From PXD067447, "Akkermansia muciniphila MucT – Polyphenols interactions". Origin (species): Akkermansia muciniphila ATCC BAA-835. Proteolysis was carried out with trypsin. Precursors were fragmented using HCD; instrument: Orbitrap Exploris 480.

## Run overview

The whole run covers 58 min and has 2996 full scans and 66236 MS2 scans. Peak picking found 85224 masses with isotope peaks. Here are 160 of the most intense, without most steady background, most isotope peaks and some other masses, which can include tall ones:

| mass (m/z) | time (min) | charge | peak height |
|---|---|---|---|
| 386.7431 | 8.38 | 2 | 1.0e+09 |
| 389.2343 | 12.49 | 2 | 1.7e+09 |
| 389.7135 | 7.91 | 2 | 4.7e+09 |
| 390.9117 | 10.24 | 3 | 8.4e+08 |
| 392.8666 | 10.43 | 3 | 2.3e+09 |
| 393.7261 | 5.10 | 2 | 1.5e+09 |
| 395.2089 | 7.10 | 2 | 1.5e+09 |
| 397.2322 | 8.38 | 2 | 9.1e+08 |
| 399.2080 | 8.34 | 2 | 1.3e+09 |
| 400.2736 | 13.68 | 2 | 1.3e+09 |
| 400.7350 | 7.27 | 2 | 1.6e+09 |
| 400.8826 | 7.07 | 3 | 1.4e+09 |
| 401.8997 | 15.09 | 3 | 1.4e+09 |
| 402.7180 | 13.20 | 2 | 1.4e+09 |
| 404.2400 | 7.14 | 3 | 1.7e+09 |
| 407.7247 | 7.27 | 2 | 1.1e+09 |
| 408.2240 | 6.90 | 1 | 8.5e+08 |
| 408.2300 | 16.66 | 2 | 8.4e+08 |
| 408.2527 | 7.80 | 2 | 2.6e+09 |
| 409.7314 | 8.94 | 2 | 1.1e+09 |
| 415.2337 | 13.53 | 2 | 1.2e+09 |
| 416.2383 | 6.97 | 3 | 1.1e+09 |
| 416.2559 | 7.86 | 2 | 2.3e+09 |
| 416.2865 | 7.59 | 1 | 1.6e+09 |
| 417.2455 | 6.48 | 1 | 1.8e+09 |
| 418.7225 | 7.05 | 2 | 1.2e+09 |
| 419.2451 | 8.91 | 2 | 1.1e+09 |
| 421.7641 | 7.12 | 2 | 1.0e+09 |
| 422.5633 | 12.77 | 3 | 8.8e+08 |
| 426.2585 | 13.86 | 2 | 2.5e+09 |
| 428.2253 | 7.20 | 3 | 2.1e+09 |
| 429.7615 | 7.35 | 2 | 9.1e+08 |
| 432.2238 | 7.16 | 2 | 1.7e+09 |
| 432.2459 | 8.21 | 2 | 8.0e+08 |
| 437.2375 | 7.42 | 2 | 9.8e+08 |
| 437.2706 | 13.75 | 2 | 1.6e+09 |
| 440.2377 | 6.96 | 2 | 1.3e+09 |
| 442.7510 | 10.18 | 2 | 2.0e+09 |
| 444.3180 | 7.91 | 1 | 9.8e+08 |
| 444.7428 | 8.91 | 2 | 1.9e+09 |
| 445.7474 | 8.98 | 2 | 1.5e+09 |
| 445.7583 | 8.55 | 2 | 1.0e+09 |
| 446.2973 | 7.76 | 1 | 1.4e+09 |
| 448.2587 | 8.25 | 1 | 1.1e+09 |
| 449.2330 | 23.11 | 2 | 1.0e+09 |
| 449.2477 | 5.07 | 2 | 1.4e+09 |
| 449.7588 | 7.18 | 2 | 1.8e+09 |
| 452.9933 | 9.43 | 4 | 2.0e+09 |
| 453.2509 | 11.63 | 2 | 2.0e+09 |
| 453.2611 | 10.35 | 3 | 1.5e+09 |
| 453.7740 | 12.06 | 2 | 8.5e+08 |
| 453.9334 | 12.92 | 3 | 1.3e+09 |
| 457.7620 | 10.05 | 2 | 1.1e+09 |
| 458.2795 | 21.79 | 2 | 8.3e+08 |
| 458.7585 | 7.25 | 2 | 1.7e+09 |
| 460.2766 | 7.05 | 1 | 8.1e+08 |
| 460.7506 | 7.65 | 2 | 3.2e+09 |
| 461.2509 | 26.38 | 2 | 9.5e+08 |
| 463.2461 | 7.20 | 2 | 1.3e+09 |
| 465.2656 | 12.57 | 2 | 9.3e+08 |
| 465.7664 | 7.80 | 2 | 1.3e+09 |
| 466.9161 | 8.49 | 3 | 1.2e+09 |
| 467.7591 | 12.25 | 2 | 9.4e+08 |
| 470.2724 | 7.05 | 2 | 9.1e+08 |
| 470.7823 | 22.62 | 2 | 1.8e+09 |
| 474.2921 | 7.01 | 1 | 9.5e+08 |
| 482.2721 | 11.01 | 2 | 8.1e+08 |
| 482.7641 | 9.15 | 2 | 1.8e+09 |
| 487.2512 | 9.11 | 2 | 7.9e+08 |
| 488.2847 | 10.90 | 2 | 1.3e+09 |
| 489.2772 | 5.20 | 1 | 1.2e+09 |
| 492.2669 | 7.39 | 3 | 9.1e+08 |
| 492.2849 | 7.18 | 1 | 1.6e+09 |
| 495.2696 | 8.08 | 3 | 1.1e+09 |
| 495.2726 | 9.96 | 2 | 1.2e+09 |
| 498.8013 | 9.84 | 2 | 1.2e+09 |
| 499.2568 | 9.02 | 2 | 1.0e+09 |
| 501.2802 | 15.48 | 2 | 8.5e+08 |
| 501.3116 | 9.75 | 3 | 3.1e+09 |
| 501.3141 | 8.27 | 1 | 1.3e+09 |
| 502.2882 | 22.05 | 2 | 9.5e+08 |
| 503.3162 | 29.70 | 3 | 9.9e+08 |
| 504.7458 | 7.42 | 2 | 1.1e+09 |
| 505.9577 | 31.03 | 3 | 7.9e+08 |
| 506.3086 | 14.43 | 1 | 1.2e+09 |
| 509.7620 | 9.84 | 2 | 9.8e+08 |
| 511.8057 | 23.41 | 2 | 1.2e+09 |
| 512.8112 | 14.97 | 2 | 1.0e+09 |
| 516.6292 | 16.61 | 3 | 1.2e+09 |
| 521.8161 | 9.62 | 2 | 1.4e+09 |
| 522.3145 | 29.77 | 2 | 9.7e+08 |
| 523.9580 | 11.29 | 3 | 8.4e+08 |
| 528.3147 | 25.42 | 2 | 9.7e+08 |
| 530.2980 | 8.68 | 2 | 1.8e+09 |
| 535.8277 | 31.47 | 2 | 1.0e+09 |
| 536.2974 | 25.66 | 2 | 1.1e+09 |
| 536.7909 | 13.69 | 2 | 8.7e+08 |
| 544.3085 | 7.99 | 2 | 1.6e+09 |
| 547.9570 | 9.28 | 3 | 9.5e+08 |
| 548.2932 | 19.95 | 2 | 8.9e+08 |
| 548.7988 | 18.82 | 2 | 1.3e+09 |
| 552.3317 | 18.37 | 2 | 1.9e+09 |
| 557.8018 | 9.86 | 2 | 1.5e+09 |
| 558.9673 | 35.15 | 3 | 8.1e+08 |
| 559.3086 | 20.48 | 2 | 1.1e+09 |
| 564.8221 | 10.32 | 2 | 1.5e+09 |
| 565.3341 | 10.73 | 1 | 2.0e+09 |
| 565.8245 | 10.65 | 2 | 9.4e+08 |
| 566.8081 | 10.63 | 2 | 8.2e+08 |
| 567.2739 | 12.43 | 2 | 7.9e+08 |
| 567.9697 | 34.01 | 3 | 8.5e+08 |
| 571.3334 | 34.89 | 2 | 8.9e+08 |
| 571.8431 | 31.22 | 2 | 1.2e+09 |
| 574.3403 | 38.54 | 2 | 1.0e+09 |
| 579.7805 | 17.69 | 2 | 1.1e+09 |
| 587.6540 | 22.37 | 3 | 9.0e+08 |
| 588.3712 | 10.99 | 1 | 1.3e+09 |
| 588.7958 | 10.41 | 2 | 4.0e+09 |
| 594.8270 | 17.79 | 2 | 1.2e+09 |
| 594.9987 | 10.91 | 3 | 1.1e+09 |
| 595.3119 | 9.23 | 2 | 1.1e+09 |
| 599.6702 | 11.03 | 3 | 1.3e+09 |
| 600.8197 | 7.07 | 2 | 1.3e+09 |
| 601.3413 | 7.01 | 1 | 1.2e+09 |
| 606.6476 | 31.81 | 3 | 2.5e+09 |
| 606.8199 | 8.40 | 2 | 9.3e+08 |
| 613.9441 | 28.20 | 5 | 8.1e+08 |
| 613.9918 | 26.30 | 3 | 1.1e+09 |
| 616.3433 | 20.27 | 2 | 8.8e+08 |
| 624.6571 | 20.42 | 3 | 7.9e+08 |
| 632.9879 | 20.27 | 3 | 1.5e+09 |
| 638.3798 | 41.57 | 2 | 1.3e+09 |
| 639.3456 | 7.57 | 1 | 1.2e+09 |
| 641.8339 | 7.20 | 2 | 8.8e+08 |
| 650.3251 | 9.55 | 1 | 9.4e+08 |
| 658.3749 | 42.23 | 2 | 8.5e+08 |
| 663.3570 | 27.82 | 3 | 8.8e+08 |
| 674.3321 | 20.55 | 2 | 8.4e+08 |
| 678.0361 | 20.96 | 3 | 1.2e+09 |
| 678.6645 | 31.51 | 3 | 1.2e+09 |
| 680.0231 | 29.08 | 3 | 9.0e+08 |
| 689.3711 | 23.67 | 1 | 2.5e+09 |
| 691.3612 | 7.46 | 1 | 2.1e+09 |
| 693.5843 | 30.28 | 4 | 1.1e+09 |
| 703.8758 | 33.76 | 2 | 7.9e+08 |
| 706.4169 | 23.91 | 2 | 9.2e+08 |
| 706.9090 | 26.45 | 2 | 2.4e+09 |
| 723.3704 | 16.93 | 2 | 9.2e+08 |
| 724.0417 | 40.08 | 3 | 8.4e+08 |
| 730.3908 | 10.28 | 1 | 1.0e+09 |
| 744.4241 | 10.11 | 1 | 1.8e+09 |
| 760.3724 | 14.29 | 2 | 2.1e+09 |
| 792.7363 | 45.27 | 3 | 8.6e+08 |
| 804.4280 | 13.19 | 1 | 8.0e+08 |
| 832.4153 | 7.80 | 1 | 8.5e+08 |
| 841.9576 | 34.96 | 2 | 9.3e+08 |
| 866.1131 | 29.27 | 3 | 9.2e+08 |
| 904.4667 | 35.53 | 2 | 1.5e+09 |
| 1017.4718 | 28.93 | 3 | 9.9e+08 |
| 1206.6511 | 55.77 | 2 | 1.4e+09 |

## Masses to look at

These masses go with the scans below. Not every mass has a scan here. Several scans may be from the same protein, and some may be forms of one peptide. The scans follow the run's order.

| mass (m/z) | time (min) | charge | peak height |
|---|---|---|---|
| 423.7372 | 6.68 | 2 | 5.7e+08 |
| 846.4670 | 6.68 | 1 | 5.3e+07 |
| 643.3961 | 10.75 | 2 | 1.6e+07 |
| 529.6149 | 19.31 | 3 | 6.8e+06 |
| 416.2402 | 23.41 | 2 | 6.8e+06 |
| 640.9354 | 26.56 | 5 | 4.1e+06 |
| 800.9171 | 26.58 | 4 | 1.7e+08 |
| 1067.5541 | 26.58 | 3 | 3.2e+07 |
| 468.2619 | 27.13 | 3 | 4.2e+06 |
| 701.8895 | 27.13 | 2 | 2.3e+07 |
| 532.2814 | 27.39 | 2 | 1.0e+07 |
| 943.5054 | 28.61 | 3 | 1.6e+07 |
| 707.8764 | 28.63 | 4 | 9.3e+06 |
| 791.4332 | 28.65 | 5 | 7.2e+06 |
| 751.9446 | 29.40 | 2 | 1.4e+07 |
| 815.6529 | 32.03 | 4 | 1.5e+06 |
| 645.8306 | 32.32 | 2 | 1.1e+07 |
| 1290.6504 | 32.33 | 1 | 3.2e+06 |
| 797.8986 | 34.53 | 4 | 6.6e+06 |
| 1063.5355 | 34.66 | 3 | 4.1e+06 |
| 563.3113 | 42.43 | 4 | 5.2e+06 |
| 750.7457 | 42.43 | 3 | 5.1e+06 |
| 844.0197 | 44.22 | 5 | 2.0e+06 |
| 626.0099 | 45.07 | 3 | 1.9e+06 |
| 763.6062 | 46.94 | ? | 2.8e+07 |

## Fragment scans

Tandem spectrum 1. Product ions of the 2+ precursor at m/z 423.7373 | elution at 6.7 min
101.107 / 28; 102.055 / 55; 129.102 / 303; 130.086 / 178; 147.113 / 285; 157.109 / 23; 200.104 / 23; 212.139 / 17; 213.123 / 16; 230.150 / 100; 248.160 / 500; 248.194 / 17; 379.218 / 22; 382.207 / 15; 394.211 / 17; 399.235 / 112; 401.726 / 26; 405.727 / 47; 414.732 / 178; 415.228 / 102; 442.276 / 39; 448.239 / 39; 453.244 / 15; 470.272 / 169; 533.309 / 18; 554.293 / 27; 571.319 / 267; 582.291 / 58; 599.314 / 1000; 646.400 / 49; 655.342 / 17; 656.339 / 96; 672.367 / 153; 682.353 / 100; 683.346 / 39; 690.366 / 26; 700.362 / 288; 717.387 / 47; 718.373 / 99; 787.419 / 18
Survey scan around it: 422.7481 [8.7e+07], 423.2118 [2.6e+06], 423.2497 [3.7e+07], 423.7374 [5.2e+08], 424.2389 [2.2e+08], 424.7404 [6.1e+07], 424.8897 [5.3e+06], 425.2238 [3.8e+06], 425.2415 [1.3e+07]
Labelled peaks:
  147.113 y1 +K
  248.160 y2 +T
  448.239 y4 +AE
  690.366 y6 +IE
  399.235 b3 +RIE
  470.272 b4 +A
  599.314 b5 +E
  700.362 b6 +T
  129.102 y1-H2O
  130.086 y1-NH3
  230.150 y2-H2O
  382.207 b3-NH3
  453.244 b4-NH3
  582.291 b5-NH3
  682.353 b6-H2O
  442.276 a4
  571.319 a5
  672.367 a6
  414.732 p-H2O^2+
  415.228 p-NH3^2+
  101.107 imm. K
  102.055 imm. E
Interpretation: RIEAETK (secure)
From: Co-chaperonin GroES (groES, B2UKV7)

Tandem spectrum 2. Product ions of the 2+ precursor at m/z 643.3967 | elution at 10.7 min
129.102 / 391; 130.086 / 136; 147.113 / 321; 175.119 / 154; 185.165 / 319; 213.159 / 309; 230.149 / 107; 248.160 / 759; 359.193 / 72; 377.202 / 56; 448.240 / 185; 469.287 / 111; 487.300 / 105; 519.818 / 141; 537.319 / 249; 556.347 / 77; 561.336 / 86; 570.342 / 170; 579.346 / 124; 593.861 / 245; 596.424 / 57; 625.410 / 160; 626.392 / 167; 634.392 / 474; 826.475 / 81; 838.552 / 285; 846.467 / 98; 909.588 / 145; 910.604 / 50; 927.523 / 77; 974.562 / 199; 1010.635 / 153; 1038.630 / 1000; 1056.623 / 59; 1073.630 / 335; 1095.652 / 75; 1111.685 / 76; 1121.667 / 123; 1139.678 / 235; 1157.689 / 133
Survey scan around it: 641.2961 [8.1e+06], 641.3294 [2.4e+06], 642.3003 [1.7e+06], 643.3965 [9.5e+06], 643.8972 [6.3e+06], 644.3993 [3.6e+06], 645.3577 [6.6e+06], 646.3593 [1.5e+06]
Relative to scan 1, this peptide measures about 439.32 Da heavier. The peaks in common include that scan's y1, y2 and y4. Shifted by that mass: that scan's b3 to 838.552 (b7 here), b4 to 909.588 (b8 here), b5 to 1038.630 (b9 here), b6 to 1139.678 (b10 here).
Labelled peaks:
  147.113 y1 +K
  248.160 y2 +T
  377.202 y3 +E
  448.240 y4 +A
  846.467 y7 +RIE
  974.562 y8 +K
  1073.630 y9 +V
  537.319 y9^2+
  593.861 y10^2+ +L
  213.159 b2 +VL
  596.424 b5 +VKR
  838.552 b7 +IE
  909.588 b8 +A
  1038.630 b9 +E
  519.818 b9^2+
  1139.678 b10 +T
  570.342 b10^2+
  129.102 y1-H2O
  130.086 y1-NH3
  230.149 y2-H2O
  359.193 y3-H2O
  1121.667 b10-H2O
  561.336 b10-H2O^2+
  185.165 a2
  1010.635 a9
  1111.685 a10
  634.392 p-H2O^2+
Interpretation: VLVKRIEAETK (secure)
From: Co-chaperonin GroES (groES, B2UKV7)

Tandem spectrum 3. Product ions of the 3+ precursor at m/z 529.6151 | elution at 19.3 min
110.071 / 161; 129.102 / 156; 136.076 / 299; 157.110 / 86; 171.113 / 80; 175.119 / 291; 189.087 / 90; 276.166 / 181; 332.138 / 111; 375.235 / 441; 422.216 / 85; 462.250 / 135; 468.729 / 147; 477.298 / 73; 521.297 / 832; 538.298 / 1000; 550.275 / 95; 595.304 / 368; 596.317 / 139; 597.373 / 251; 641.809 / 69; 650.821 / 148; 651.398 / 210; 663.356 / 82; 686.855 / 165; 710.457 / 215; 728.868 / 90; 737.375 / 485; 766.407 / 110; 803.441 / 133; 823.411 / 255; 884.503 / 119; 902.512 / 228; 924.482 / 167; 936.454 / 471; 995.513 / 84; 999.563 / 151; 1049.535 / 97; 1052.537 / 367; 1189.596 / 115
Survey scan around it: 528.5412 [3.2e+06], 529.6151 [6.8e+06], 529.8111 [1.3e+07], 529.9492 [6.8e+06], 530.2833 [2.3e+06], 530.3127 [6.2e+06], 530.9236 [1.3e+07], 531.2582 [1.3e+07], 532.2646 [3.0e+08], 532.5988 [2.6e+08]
Labelled peaks:
  175.119 y1 +R
  276.166 y2 +T
  375.235 y3 +V
  538.298 y4 +Y
  766.407 y6 +DI
  924.482 y8 +TG
  995.513 y9 +A
  1052.537 y10 +G
  1189.596 y11 +H
  595.304 y11^2+
  737.375 y14^2+ +GVQ
  171.113 b2 +IG
  663.356 b7
  936.454 b10 +TGD
  468.729 b10^2+
  1049.535 b11 +I
  157.110 y1-H2O
  650.821 y12-NH3^2+
  728.868 y14-NH3^2+
  422.216 int(GVQH)
  110.071 imm. H
  136.076 imm. Y
Interpretation: IGVQHGATGDIYVTR (secure)
From: Putative glutamine transport system permease protein GlnP (Amuc_1446, B2UKZ5)

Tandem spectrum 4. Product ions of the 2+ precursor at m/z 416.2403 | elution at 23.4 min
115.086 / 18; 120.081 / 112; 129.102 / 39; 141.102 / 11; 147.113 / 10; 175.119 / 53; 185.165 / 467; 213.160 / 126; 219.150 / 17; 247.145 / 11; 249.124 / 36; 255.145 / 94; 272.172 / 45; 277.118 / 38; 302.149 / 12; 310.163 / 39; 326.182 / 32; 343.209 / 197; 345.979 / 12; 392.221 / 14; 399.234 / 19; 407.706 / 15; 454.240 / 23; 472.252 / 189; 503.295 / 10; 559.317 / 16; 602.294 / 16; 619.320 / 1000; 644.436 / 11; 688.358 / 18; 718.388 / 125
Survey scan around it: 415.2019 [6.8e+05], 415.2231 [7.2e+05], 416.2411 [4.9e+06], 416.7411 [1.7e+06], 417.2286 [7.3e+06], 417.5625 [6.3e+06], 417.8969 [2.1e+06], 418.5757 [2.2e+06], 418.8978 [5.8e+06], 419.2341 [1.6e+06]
Labelled peaks:
  175.119 y1 +R
  272.172 y2 +P
  343.209 y3 +A
  472.252 y4 +E
  619.320 y5 +F
  310.163 y5^2+
  718.388 y6 +V
  213.160 b2 +LV
  255.145 y2-NH3
  326.182 y3-NH3
  454.240 y4-H2O
  602.294 y5-NH3
  185.165 a2
  219.150 int(VF-CO)
  247.145 int(VF)
  249.124 int(FE-CO)
  277.118 int(FE)
  120.081 imm. F
Interpretation: LVFEAPR (secure)
From: 1-deoxy-D-xylulose 5-phosphate reductoisomerase (dxr, B2UMJ9)

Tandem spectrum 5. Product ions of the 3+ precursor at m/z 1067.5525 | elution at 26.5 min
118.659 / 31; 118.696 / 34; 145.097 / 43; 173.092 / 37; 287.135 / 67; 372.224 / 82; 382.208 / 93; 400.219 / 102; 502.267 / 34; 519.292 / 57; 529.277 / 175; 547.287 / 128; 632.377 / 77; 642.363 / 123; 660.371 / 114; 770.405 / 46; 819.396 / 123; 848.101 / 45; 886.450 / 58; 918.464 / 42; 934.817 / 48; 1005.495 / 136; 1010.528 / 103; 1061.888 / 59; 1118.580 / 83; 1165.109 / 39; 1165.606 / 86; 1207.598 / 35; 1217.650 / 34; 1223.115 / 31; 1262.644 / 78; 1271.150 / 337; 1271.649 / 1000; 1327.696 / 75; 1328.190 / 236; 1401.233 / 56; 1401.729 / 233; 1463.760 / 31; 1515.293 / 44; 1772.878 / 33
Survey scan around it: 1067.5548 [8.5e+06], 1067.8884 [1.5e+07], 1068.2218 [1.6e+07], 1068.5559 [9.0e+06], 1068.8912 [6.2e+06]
Labelled peaks:
  819.396 y8
  918.464 y9 +V
  1005.495 y10 +S
  1118.580 y11 +I
  1217.650 y12 +V
  886.450 y17^2+
  1165.109 y22^2+
  1271.150 y24^2+ +PD
  173.092 b2 +TA
  287.135 b4 +GG
  400.219 b5 +L
  547.287 b6 +F
  660.371 b7 +L
  1327.696 b27^2+
  382.208 b5-H2O
  529.277 b6-H2O
  642.363 b7-H2O
  145.097 a2
  372.224 a5
  519.292 a6
  632.377 a7
  1165.606 y22^2+ M+1
  1271.649 y24^2+ M+1
Interpretation: TAGGLFLPDTAKEKPQEAEVISVGTGGRDEK (probable)
From: Co-chaperonin GroES (groES, B2UKV7)

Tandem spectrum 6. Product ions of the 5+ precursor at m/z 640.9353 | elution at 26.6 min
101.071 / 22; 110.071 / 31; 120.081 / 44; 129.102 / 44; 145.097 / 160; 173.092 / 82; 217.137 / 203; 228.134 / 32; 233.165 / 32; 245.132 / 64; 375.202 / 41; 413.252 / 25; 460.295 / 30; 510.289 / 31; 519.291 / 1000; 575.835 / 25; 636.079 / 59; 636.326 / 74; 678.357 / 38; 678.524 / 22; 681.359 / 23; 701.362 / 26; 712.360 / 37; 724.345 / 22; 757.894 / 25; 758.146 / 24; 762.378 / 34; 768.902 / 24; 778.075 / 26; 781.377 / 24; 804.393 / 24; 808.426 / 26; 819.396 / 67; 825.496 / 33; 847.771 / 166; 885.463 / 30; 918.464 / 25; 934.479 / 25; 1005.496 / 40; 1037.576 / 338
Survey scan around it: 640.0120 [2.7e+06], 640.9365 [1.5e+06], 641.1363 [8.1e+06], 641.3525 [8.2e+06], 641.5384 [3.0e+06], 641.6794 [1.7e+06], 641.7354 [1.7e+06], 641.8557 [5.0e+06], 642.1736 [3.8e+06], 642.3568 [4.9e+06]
Same neutral mass as scan 5, at another charge and at about the same time. Shared peaks include that scan's b2, y8, y9 and y10.
Labelled peaks:
  762.378 y7
  819.396 y8 +G
  918.464 y9 +V
  1005.496 y10 +S
  847.771 y24^3+
  934.479 y26^3+ +FL
  173.092 b2 +TA
  885.463 b27^3+
  129.102 y1-H2O
  145.097 a2
  228.134 int(GGL)
  375.202 int(GGLF)
  101.071 imm. Q
  120.081 imm. F
Interpretation: TAGGLFLPDTAKEKPQEAEVISVGTGGRDEK (probable)
From: Co-chaperonin GroES (groES, B2UKV7)

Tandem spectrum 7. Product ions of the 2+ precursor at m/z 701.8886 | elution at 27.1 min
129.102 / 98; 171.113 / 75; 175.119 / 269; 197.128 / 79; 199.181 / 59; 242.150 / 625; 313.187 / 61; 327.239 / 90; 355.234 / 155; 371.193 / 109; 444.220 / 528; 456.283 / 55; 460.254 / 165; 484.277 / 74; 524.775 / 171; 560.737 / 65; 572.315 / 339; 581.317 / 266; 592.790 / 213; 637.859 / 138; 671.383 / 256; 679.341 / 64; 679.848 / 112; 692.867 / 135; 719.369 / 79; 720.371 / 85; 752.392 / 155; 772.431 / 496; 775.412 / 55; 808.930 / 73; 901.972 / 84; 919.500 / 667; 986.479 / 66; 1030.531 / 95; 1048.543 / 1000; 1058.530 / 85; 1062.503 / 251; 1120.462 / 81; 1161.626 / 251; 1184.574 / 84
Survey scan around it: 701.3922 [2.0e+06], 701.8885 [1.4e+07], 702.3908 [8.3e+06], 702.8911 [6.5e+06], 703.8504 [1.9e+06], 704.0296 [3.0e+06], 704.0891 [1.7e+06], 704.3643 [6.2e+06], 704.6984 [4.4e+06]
Labelled peaks:
  175.119 y1 +R
  444.220 y4 +PGD
  572.315 y5 +K
  671.383 y6 +V
  772.431 y7 +T
  919.500 y8 +F
  460.254 y8^2+
  1048.543 y9 +E
  524.775 y9^2+
  1161.626 y10 +I
  581.317 y10^2+
  637.859 y11^2+ +L
  242.150 b3 +GAL
  355.234 b4 +I
  484.277 b5 +E
  1030.531 y9-H2O
  327.239 a4
  456.283 a5
Interpretation: GALIEFTVKPGDR (secure)
From: Co-chaperonin GroES (groES, B2UKV7)

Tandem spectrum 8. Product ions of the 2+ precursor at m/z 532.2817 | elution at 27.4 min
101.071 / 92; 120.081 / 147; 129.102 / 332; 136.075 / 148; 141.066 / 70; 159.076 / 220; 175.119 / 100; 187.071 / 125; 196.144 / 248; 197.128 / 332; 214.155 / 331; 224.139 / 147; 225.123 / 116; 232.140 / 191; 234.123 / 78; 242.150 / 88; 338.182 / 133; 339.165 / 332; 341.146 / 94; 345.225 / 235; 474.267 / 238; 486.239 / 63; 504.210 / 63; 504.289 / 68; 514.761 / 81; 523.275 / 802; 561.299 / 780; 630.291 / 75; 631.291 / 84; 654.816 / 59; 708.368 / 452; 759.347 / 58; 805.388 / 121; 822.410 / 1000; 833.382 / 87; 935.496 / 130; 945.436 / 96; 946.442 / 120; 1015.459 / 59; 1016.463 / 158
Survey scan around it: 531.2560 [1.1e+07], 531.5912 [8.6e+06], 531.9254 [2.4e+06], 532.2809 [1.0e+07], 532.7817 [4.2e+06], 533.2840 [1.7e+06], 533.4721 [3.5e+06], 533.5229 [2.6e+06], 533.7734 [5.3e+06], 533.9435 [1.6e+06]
Labelled peaks:
  175.119 y1 +R
  232.140 y2 +G
  345.225 y3 +I
  474.267 y4 +E
  561.299 y5 +S
  708.368 y6 +F
  822.410 y7 +N
  935.496 y8 +L
  242.150 b2 +QL
  805.388 y7-NH3
  224.139 b2-H2O
  225.123 b2-NH3
  338.182 b3-H2O
  339.165 b3-NH3
  486.239 b4-NH3
  101.071 a1
  214.155 a2
  523.275 p-H2O^2+
  120.081 imm. F
Interpretation: QLNFSEIGR (secure)
From: 1-deoxy-D-xylulose 5-phosphate reductoisomerase (dxr, B2UMJ9)

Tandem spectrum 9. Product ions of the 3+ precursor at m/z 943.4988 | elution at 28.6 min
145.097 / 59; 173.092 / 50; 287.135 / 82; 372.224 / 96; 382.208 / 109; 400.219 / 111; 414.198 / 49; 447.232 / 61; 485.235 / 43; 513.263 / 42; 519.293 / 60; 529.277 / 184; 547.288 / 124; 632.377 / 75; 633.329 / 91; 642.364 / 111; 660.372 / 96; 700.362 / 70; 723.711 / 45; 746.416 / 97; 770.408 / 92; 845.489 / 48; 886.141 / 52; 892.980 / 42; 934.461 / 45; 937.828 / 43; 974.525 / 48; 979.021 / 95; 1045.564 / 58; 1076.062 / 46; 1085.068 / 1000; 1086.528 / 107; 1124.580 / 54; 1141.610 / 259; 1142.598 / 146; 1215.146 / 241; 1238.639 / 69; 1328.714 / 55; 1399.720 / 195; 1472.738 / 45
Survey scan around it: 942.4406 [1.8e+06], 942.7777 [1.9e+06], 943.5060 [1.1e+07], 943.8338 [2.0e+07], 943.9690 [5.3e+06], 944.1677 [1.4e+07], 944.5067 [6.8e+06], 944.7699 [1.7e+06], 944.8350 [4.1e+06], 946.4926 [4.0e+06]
Compared with scan 5, this peptide measures about 372.16 Da lighter. Recurring here: that scan's b2, b4, b5, b6 and b7. Shifted by that mass, divided by the ion's charge: that scan's y8 to 447.232 (y5 here), y10 to 633.329 (y7 here), y11 to 746.416 (y8 here), y12 to 845.489 (y9 here), y17^2+ to 700.362 (y14^2+ here).
Labelled peaks:
  447.232 y5
  633.329 y7 +SV
  746.416 y8 +I
  845.489 y9 +V
  974.525 y10 +E
  1045.564 y11 +A
  1399.720 y14 +PQE
  700.362 y14^2+
  892.980 y17^2+ +KEK
  979.021 y19^2+ +TA
  1085.068 y21^2+ +PD
  1141.610 y22^2+ +L
  1215.146 y23^2+ +F
  886.141 y26^3+ +GGL
  173.092 b2 +TA
  287.135 b4 +GG
  400.219 b5 +L
  547.288 b6 +F
  660.372 b7 +L
  1076.062 y21-H2O^2+
  382.208 b5-H2O
  529.277 b6-H2O
  642.364 b7-H2O
  145.097 a2
  372.224 a5
  519.293 a6
  632.377 a7
  937.828 p-NH3^3+
  513.263 int(PDTAK)
Interpretation: TAGGLFLPDTAKEKPQEAEVISVGTGGR (secure)
From: Co-chaperonin GroES (groES, B2UKV7)

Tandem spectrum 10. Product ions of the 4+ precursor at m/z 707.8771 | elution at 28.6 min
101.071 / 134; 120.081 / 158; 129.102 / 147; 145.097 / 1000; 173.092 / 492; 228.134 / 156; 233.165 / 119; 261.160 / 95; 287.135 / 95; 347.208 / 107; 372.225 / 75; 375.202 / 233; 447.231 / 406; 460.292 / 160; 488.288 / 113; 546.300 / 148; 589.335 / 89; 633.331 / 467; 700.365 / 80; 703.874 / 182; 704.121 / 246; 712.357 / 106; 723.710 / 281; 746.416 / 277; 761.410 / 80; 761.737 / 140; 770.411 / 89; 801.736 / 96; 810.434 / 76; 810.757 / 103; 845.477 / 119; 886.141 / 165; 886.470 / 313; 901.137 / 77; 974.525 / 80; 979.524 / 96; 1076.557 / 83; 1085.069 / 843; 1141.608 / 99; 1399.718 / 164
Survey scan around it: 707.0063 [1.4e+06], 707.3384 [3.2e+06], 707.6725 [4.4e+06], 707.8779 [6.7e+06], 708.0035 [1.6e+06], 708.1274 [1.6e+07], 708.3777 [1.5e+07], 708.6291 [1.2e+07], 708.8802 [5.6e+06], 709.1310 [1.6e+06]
Same neutral mass as scan 9, at another charge and at about the same time. The peaks in common include scan 9's y8, y9, y10, y14, y14^2+, y21^2+, y22^2+ and y26^3+.
Labelled peaks:
  447.231 y5
  546.300 y6 +V
  633.331 y7 +S
  746.416 y8 +I
  845.477 y9 +V
  974.525 y10 +E
  1399.718 y14
  700.365 y14^2+
  1085.069 y21^2+
  723.710 y21^3+
  1141.608 y22^2+ +L
  761.410 y22^3+
  810.434 y23^3+ +F
  886.141 y26^3+ +GGL
  173.092 b2 +TA
  287.135 b4 +GG
  761.737 b22^3+
  1076.557 y21-NH3^2+
  145.097 a2
  228.134 int(GGL)
  233.165 int(LF-CO)
  261.160 int(LF)
  375.202 int(GGLF)
  101.071 imm. Q
  120.081 imm. F
  886.470 y26^3+ M+1
Interpretation: TAGGLFLPDTAKEKPQEAEVISVGTGGR (probable)
From: Co-chaperonin GroES (groES, B2UKV7)

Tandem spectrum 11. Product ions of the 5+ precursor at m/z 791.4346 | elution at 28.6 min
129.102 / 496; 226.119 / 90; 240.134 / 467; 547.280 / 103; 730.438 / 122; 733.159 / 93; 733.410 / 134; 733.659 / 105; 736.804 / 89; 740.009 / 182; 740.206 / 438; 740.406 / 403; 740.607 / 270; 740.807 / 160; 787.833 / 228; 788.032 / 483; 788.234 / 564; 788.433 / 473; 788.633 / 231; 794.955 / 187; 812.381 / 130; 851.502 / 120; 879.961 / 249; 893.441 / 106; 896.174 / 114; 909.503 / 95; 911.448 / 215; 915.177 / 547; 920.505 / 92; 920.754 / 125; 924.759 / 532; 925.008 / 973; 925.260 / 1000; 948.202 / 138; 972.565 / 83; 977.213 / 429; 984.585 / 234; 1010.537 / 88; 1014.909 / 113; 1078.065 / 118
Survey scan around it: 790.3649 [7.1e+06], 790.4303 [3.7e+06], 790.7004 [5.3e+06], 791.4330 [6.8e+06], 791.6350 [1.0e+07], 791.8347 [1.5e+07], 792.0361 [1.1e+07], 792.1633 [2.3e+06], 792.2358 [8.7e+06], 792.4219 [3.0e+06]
Labelled peaks:
  984.585 y9
  730.438 y13^2+
  794.955 y14^2+ +E
  851.502 y15^2+ +I
  896.174 y25^3+
  915.177 y26^3+ +G
  948.202 y27^3+ +V
  977.213 y28^3+ +S
  1014.909 y29^3+ +I
  740.009 y35^5+
  812.381 b7
  911.448 b8 +V
  129.102 y1-H2O
  240.134 b2-H2O
  893.441 b8-H2O
  547.280 b10-H2O^2+
  787.833 p-H2O^5+
  788.032 p-NH3^5+
  740.206 y35^5+ M+1
  740.406 y35^5+ M+2
  740.607 y35^5+ M+3
  788.234 p-NH3^5+ M+1
  788.433 p-NH3^5+ M+2
  788.633 p-NH3^5+ M+3
Interpretation: EKPQEAEVISVGTGGRDEKGALIEFTVKPGDRVLISK (probable)
From: Co-chaperonin GroES (groES, B2UKV7)

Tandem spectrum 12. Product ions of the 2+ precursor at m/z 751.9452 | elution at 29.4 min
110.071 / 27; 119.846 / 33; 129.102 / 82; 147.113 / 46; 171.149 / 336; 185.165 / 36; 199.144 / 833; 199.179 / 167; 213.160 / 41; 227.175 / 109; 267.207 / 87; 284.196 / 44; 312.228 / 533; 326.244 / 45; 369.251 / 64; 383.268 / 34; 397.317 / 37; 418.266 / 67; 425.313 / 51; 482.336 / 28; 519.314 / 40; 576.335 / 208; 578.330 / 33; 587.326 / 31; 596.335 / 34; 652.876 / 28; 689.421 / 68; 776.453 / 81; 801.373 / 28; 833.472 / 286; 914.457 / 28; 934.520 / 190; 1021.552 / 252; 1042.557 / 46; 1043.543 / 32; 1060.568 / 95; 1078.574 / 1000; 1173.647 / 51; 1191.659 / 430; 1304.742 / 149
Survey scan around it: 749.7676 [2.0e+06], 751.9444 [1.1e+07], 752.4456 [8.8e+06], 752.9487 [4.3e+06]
Labelled peaks:
  147.113 y1 +K
  418.266 y4 +SAL
  519.314 y5 +T
  576.335 y6 +G
  689.421 y7 +I
  776.453 y8 +S
  833.472 y9 +G
  934.520 y10 +T
  1021.552 y11 +S
  1078.574 y12 +G
  1191.659 y13 +L
  596.335 y13^2+
  1304.742 y14 +I
  652.876 y14^2+
  199.144 b2 +VV
  312.228 b3 +I
  425.313 b4 +L
  482.336 b5 +G
  129.102 y1-H2O
  1060.568 y12-H2O
  1173.647 y13-H2O
  587.326 y13-H2O^2+
  171.149 a2
  397.317 a4
  185.165 int(VI-CO)
  199.179 int(IL-CO)
  213.160 int(VI)
  227.175 int(IL)
  284.196 int(ILG)
  326.244 int(VIL)
  383.268 int(VILG)
Interpretation: VVILGSTGSIGTSALK (secure)
From: 1-deoxy-D-xylulose 5-phosphate reductoisomerase (dxr, B2UMJ9)

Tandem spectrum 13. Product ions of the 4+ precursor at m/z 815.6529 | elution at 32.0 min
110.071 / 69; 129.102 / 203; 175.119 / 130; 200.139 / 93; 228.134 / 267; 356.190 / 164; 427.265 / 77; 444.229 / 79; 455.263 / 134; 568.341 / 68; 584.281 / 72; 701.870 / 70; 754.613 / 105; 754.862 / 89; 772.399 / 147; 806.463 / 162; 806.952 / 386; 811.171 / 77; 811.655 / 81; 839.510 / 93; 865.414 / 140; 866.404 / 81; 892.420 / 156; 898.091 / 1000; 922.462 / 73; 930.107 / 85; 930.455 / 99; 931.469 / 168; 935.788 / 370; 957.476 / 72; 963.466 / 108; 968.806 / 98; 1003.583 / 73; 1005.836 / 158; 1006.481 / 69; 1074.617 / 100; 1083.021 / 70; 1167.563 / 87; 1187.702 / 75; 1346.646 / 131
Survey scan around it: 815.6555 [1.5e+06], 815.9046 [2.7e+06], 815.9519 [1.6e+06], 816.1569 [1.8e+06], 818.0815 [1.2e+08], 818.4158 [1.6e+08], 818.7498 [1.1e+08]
Labelled peaks:
  175.119 y1 +R
  772.399 y8
  1167.563 y12
  584.281 y12^2+
  865.414 y16^2+
  957.476 y18^2+ +AI
  1083.021 y20^2+ +HN
  898.091 y25^3+
  935.788 y26^3+ +L
  968.806 y27^3+ +V
  228.134 b3 +AGV
  356.190 b4 +Q
  455.263 b5 +V
  568.341 b6 +L
  1346.646 b13
  892.420 y9-NH3
  200.139 a3
  427.265 a5
  110.071 imm. H
Interpretation: AGVQVLPVDSEHNAIFQC[Propionamide]LNGSHGGPEAVSR (outside chance)
From: 1-deoxy-D-xylulose 5-phosphate reductoisomerase (dxr, B2UMJ9), if the peptide is right

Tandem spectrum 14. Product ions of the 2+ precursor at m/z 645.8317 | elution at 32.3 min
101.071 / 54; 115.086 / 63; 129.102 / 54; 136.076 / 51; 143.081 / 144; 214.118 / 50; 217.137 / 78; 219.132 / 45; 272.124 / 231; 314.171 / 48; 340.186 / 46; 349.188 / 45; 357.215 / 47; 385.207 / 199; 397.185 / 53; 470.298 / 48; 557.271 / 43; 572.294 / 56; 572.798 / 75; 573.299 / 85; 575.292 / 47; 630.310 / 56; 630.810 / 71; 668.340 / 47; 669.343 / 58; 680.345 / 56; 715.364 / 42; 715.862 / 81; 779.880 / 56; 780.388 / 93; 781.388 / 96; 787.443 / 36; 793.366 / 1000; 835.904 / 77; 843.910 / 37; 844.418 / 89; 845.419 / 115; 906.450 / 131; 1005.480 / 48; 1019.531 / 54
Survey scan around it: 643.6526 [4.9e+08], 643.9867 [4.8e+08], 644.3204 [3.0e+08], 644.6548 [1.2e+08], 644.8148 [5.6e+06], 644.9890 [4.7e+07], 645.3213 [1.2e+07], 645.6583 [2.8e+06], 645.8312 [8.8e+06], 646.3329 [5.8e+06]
Labelled peaks:
  793.366 y7
  397.185 y7^2+
  906.450 y8 +L
  1019.531 y9 +L
  143.081 b2 +AA
  272.124 b3 +E
  385.207 b4 +L
  115.086 a2
  357.215 a4
  314.171 int(AEL)
  575.292 int(PSFSR)
Interpretation: AAELLPSFSRPC (probable)
From: 1-deoxy-D-xylulose 5-phosphate reductoisomerase (dxr, B2UMJ9)

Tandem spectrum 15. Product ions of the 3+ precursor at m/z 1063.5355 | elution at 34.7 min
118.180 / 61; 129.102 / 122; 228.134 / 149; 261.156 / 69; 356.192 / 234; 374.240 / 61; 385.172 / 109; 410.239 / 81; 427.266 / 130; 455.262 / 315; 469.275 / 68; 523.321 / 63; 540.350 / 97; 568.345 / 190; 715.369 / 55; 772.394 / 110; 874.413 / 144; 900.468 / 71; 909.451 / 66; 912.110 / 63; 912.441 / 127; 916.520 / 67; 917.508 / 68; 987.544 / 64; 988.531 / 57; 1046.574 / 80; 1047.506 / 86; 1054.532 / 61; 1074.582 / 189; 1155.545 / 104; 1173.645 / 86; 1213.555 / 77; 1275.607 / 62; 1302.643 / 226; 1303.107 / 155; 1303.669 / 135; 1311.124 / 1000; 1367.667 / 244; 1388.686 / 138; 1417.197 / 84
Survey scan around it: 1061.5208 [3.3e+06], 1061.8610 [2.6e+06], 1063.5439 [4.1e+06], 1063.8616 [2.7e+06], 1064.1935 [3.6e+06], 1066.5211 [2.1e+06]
Labelled peaks:
  715.369 y7
  772.394 y8 +G
  909.451 y9 +H
  1047.506 y20^2+
  1155.545 y22^2+ +SE
  1311.124 y25^2+ +PVD
  1367.667 y26^2+ +L
  1417.197 y27^2+ +V
  228.134 b3 +AGV
  356.192 b4 +Q
  455.262 b5 +V
  568.345 b6 +L
  427.266 a5
  540.350 a6
Interpretation: AGVQVLPVDSEHNAIFQCLNGSHGGPEAVSR (probable)
From: 1-deoxy-D-xylulose 5-phosphate reductoisomerase (dxr, B2UMJ9)

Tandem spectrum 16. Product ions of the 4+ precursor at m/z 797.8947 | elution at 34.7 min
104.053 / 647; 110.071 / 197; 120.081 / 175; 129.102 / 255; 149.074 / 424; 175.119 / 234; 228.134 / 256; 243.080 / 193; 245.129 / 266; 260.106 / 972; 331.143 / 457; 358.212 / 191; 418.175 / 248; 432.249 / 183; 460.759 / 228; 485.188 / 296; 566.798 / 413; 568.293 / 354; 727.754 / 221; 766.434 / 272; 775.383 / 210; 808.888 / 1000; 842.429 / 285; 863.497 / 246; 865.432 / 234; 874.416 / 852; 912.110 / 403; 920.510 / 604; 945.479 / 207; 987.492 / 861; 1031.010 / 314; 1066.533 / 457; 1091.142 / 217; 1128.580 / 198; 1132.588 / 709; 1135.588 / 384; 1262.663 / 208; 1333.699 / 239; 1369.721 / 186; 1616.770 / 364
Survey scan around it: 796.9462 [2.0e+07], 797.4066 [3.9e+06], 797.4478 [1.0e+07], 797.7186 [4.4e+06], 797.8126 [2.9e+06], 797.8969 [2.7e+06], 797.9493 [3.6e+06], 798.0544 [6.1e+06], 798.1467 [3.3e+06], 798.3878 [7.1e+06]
Labelled peaks:
  175.119 y1 +R
  432.249 y4 +AVS
  874.416 y25^3+
  912.110 y26^3+ +L
  228.134 b3 +AGV
  245.129 y2-NH3
  110.071 imm. H
  120.081 imm. F
Interpretation: AGVQVLPVDSEHNAIFQCLNGSHGGPEAVSR (uncertain)
From: 1-deoxy-D-xylulose 5-phosphate reductoisomerase (dxr, B2UMJ9), if the peptide is right
Probable second peptide in the scan: MQASPFLPEEEPDGPPPLHFR, 3+, precursor 797.72. Ions: b2 260.106, b3 331.143, b4 418.175, y6 766.434, b7 775.383, y8 920.510, y10 1132.588, y14 1616.770

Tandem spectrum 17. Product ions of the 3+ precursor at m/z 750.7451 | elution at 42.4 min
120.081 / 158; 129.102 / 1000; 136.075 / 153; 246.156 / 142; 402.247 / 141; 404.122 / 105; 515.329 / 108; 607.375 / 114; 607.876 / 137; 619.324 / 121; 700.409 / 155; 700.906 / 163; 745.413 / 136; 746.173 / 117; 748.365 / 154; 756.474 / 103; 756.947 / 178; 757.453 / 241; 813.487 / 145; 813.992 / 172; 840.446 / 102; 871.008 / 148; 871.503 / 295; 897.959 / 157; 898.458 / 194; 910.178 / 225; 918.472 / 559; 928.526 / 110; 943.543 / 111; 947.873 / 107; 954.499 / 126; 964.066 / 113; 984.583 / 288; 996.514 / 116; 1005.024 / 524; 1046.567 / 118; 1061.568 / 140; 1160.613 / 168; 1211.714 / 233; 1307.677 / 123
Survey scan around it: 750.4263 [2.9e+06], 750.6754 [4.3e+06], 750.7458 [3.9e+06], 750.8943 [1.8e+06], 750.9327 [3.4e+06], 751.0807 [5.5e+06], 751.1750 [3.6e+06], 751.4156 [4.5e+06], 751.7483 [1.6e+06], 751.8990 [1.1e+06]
Labelled peaks:
  246.156 y2 +AR
  619.324 y5 +MIE
  748.365 y6 +E
  918.472 y8 +GL
  1046.567 y9 +K
  1160.613 y10 +N
  1307.677 y11 +F
  840.446 y15^2+
  897.959 y16^2+ +D
  954.499 y17^2+ +I
  1005.024 y18^2+ +T
  1061.568 y19^2+ +I
  943.543 b9
  996.514 y18-NH3^2+
  120.081 imm. F
  898.458 y16^2+ M+1
Interpretation: KITIDSATLFNKGLEMIEAR (secure)
From: 1-deoxy-D-xylulose 5-phosphate reductoisomerase (dxr, B2UMJ9)

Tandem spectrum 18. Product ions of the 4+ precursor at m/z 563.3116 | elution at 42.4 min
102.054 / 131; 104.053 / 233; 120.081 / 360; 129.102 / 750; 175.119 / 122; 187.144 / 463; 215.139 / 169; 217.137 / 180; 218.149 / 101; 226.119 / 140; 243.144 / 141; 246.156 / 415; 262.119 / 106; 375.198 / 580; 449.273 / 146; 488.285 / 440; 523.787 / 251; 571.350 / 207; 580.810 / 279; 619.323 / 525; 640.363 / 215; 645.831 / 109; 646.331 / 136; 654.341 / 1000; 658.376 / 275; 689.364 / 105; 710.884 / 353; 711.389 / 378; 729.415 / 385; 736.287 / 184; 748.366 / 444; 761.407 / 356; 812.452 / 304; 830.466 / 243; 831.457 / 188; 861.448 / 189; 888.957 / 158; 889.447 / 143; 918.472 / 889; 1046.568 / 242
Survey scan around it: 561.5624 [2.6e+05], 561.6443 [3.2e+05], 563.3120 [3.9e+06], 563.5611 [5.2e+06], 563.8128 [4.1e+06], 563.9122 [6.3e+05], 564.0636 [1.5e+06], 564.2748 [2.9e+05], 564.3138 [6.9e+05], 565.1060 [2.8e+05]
The same neutral mass as scan 17, in a different charge state and at about the same time. Shared peaks include that scan's y2, y5, y6, y8 and y9.
Labelled peaks:
  175.119 y1 +R
  246.156 y2 +A
  375.198 y3 +E
  488.285 y4 +I
  619.323 y5 +M
  748.366 y6 +E
  861.448 y7 +L
  918.472 y8 +G
  1046.568 y9 +K
  523.787 y9^2+
  580.810 y10^2+ +N
  654.341 y11^2+ +F
  710.884 y12^2+ +L
  761.407 y13^2+ +T
  571.350 b5
  658.376 b6 +S
  729.415 b7 +A
  830.466 b8 +T
  645.831 y11-NH3^2+
  888.957 y16-H2O^2+
  889.447 y16-NH3^2+
  640.363 b6-H2O
  812.452 b8-H2O
  187.144 int(IT-CO)
  215.139 int(IT)
  243.144 int(NK)
  262.119 int(FN)
  102.054 imm. E
  104.053 imm. M
  120.081 imm. F
  646.331 y11-NH3^2+ M+1
  711.389 y12^2+ M+1
Interpretation: KITIDSATLFNKGLEMIEAR (secure)
From: 1-deoxy-D-xylulose 5-phosphate reductoisomerase (dxr, B2UMJ9)

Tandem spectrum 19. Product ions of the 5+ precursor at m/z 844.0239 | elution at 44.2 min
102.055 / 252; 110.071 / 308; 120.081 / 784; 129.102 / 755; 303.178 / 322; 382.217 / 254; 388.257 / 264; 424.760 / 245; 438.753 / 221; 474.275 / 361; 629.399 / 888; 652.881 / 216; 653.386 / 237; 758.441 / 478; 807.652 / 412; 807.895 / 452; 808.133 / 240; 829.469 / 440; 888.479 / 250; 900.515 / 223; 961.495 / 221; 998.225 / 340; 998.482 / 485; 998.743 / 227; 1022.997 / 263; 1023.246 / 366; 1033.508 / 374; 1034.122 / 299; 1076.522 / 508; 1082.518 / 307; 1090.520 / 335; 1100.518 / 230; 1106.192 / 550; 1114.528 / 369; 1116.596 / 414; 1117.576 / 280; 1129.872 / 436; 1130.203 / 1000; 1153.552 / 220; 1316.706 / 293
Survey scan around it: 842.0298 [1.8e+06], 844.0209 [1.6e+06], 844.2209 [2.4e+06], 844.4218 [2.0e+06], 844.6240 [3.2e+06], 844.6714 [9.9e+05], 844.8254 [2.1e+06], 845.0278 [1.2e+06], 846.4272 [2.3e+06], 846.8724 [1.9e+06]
Labelled peaks: no assignments
Interpretation: no reliable match

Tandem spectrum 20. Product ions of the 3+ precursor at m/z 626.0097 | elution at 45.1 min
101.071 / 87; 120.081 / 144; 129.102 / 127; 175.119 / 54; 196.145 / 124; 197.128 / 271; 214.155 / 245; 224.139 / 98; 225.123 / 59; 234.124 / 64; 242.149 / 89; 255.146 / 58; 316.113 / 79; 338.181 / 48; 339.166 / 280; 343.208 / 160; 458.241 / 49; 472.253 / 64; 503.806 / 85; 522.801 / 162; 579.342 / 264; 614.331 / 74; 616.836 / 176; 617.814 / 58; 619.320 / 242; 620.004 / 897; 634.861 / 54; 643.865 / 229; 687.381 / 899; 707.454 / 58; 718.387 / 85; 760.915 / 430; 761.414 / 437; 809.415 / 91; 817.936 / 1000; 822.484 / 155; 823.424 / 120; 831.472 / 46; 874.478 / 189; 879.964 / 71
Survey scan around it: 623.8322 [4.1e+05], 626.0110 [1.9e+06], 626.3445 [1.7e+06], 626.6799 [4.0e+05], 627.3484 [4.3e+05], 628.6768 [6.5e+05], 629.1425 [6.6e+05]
Against scan 4, this peptide measures about 1044.54 Da heavier. Recurring here: scan 4's y1, y3, y4, y5 and y6.
Labelled peaks:
  175.119 y1 +R
  343.208 y3 +AP
  472.253 y4 +E
  619.320 y5 +F
  718.387 y6 +V
  831.472 y7 +L
  522.801 y9^2+ +GR
  579.342 y10^2+ +I
  643.865 y11^2+ +E
  687.381 y12^2+ +S
  760.915 y13^2+ +F
  817.936 y14^2+ +N
  874.478 y15^2+ +L
  242.149 b2 +QL
  255.146 y2-NH3
  634.861 y11-H2O^2+
  809.415 y14-NH3^2+
  224.139 b2-H2O
  225.123 b2-NH3
  338.181 b3-H2O
  339.166 b3-NH3
  101.071 a1
  214.155 a2
  620.004 p-H2O^3+
  120.081 imm. F
  761.414 y13^2+ M+1
Interpretation: QLNFSEIGRLVFEAPR (secure)
From: 1-deoxy-D-xylulose 5-phosphate reductoisomerase (dxr, B2UMJ9)

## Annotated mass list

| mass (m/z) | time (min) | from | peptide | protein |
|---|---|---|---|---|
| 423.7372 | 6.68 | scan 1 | RIEAETK | groES |
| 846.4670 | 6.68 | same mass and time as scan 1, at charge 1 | RIEAETK | groES |
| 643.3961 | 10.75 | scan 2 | VLVKRIEAETK | groES |
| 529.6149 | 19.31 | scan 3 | IGVQHGATGDIYVTR | Putative glutamine transport system permease protein GlnP (B2UKZ5) |
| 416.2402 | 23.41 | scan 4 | LVFEAPR | dxr |
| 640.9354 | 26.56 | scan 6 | TAGGLFLPDTAKEKPQEAEVISVGTGGRDEK | groES |
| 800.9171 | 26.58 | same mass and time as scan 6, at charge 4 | TAGGLFLPDTAKEKPQEAEVISVGTGGRDEK | groES |
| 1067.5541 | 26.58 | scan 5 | TAGGLFLPDTAKEKPQEAEVISVGTGGRDEK | groES |
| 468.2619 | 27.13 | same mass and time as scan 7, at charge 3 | GALIEFTVKPGDR | groES |
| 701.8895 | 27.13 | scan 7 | GALIEFTVKPGDR | groES |
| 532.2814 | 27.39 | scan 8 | QLNFSEIGR | dxr |
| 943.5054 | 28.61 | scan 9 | TAGGLFLPDTAKEKPQEAEVISVGTGGR | groES |
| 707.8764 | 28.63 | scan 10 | TAGGLFLPDTAKEKPQEAEVISVGTGGR | groES |
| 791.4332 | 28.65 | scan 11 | EKPQEAEVISVGTGGRDEKGALIEFTVKPGDRVLISK | groES |
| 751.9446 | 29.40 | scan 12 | VVILGSTGSIGTSALK | dxr |
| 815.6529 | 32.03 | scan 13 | AGVQVLPVDSEHNAIFQC[Propionamide]LNGSHGGPEAVSR (only a guess) | dxr, if the peptide is right |
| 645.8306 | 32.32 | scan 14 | AAELLPSFSRPC | dxr |
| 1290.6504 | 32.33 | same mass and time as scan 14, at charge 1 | AAELLPSFSRPC | dxr |
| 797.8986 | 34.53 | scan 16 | AGVQVLPVDSEHNAIFQCLNGSHGGPEAVSR (uncertain) | dxr, if the peptide is right |
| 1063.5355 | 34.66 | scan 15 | AGVQVLPVDSEHNAIFQCLNGSHGGPEAVSR | dxr |
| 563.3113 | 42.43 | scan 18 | KITIDSATLFNKGLEMIEAR | dxr |
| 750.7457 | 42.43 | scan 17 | KITIDSATLFNKGLEMIEAR | dxr |
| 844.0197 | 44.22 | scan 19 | unknown | - |
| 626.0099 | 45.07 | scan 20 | QLNFSEIGRLVFEAPR | dxr |
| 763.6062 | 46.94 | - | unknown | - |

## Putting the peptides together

- Scans 1, 2, 5, 6, 7, 9, 10 and 11: 6 peptides of Co-chaperonin GroES (groES, B2UKV7). These scans cover residues 11-70 of its 96 residues.
- Scans 4, 8, 12, 14, 15, 17, 18 and 20: 7 peptides of 1-deoxy-D-xylulose 5-phosphate reductoisomerase (dxr, B2UMJ9). These scans cover residues 6-21, 140-170, 207-226, 286-301 and 380-391 of its 391 residues. Scans 13 and 16 may belong here too.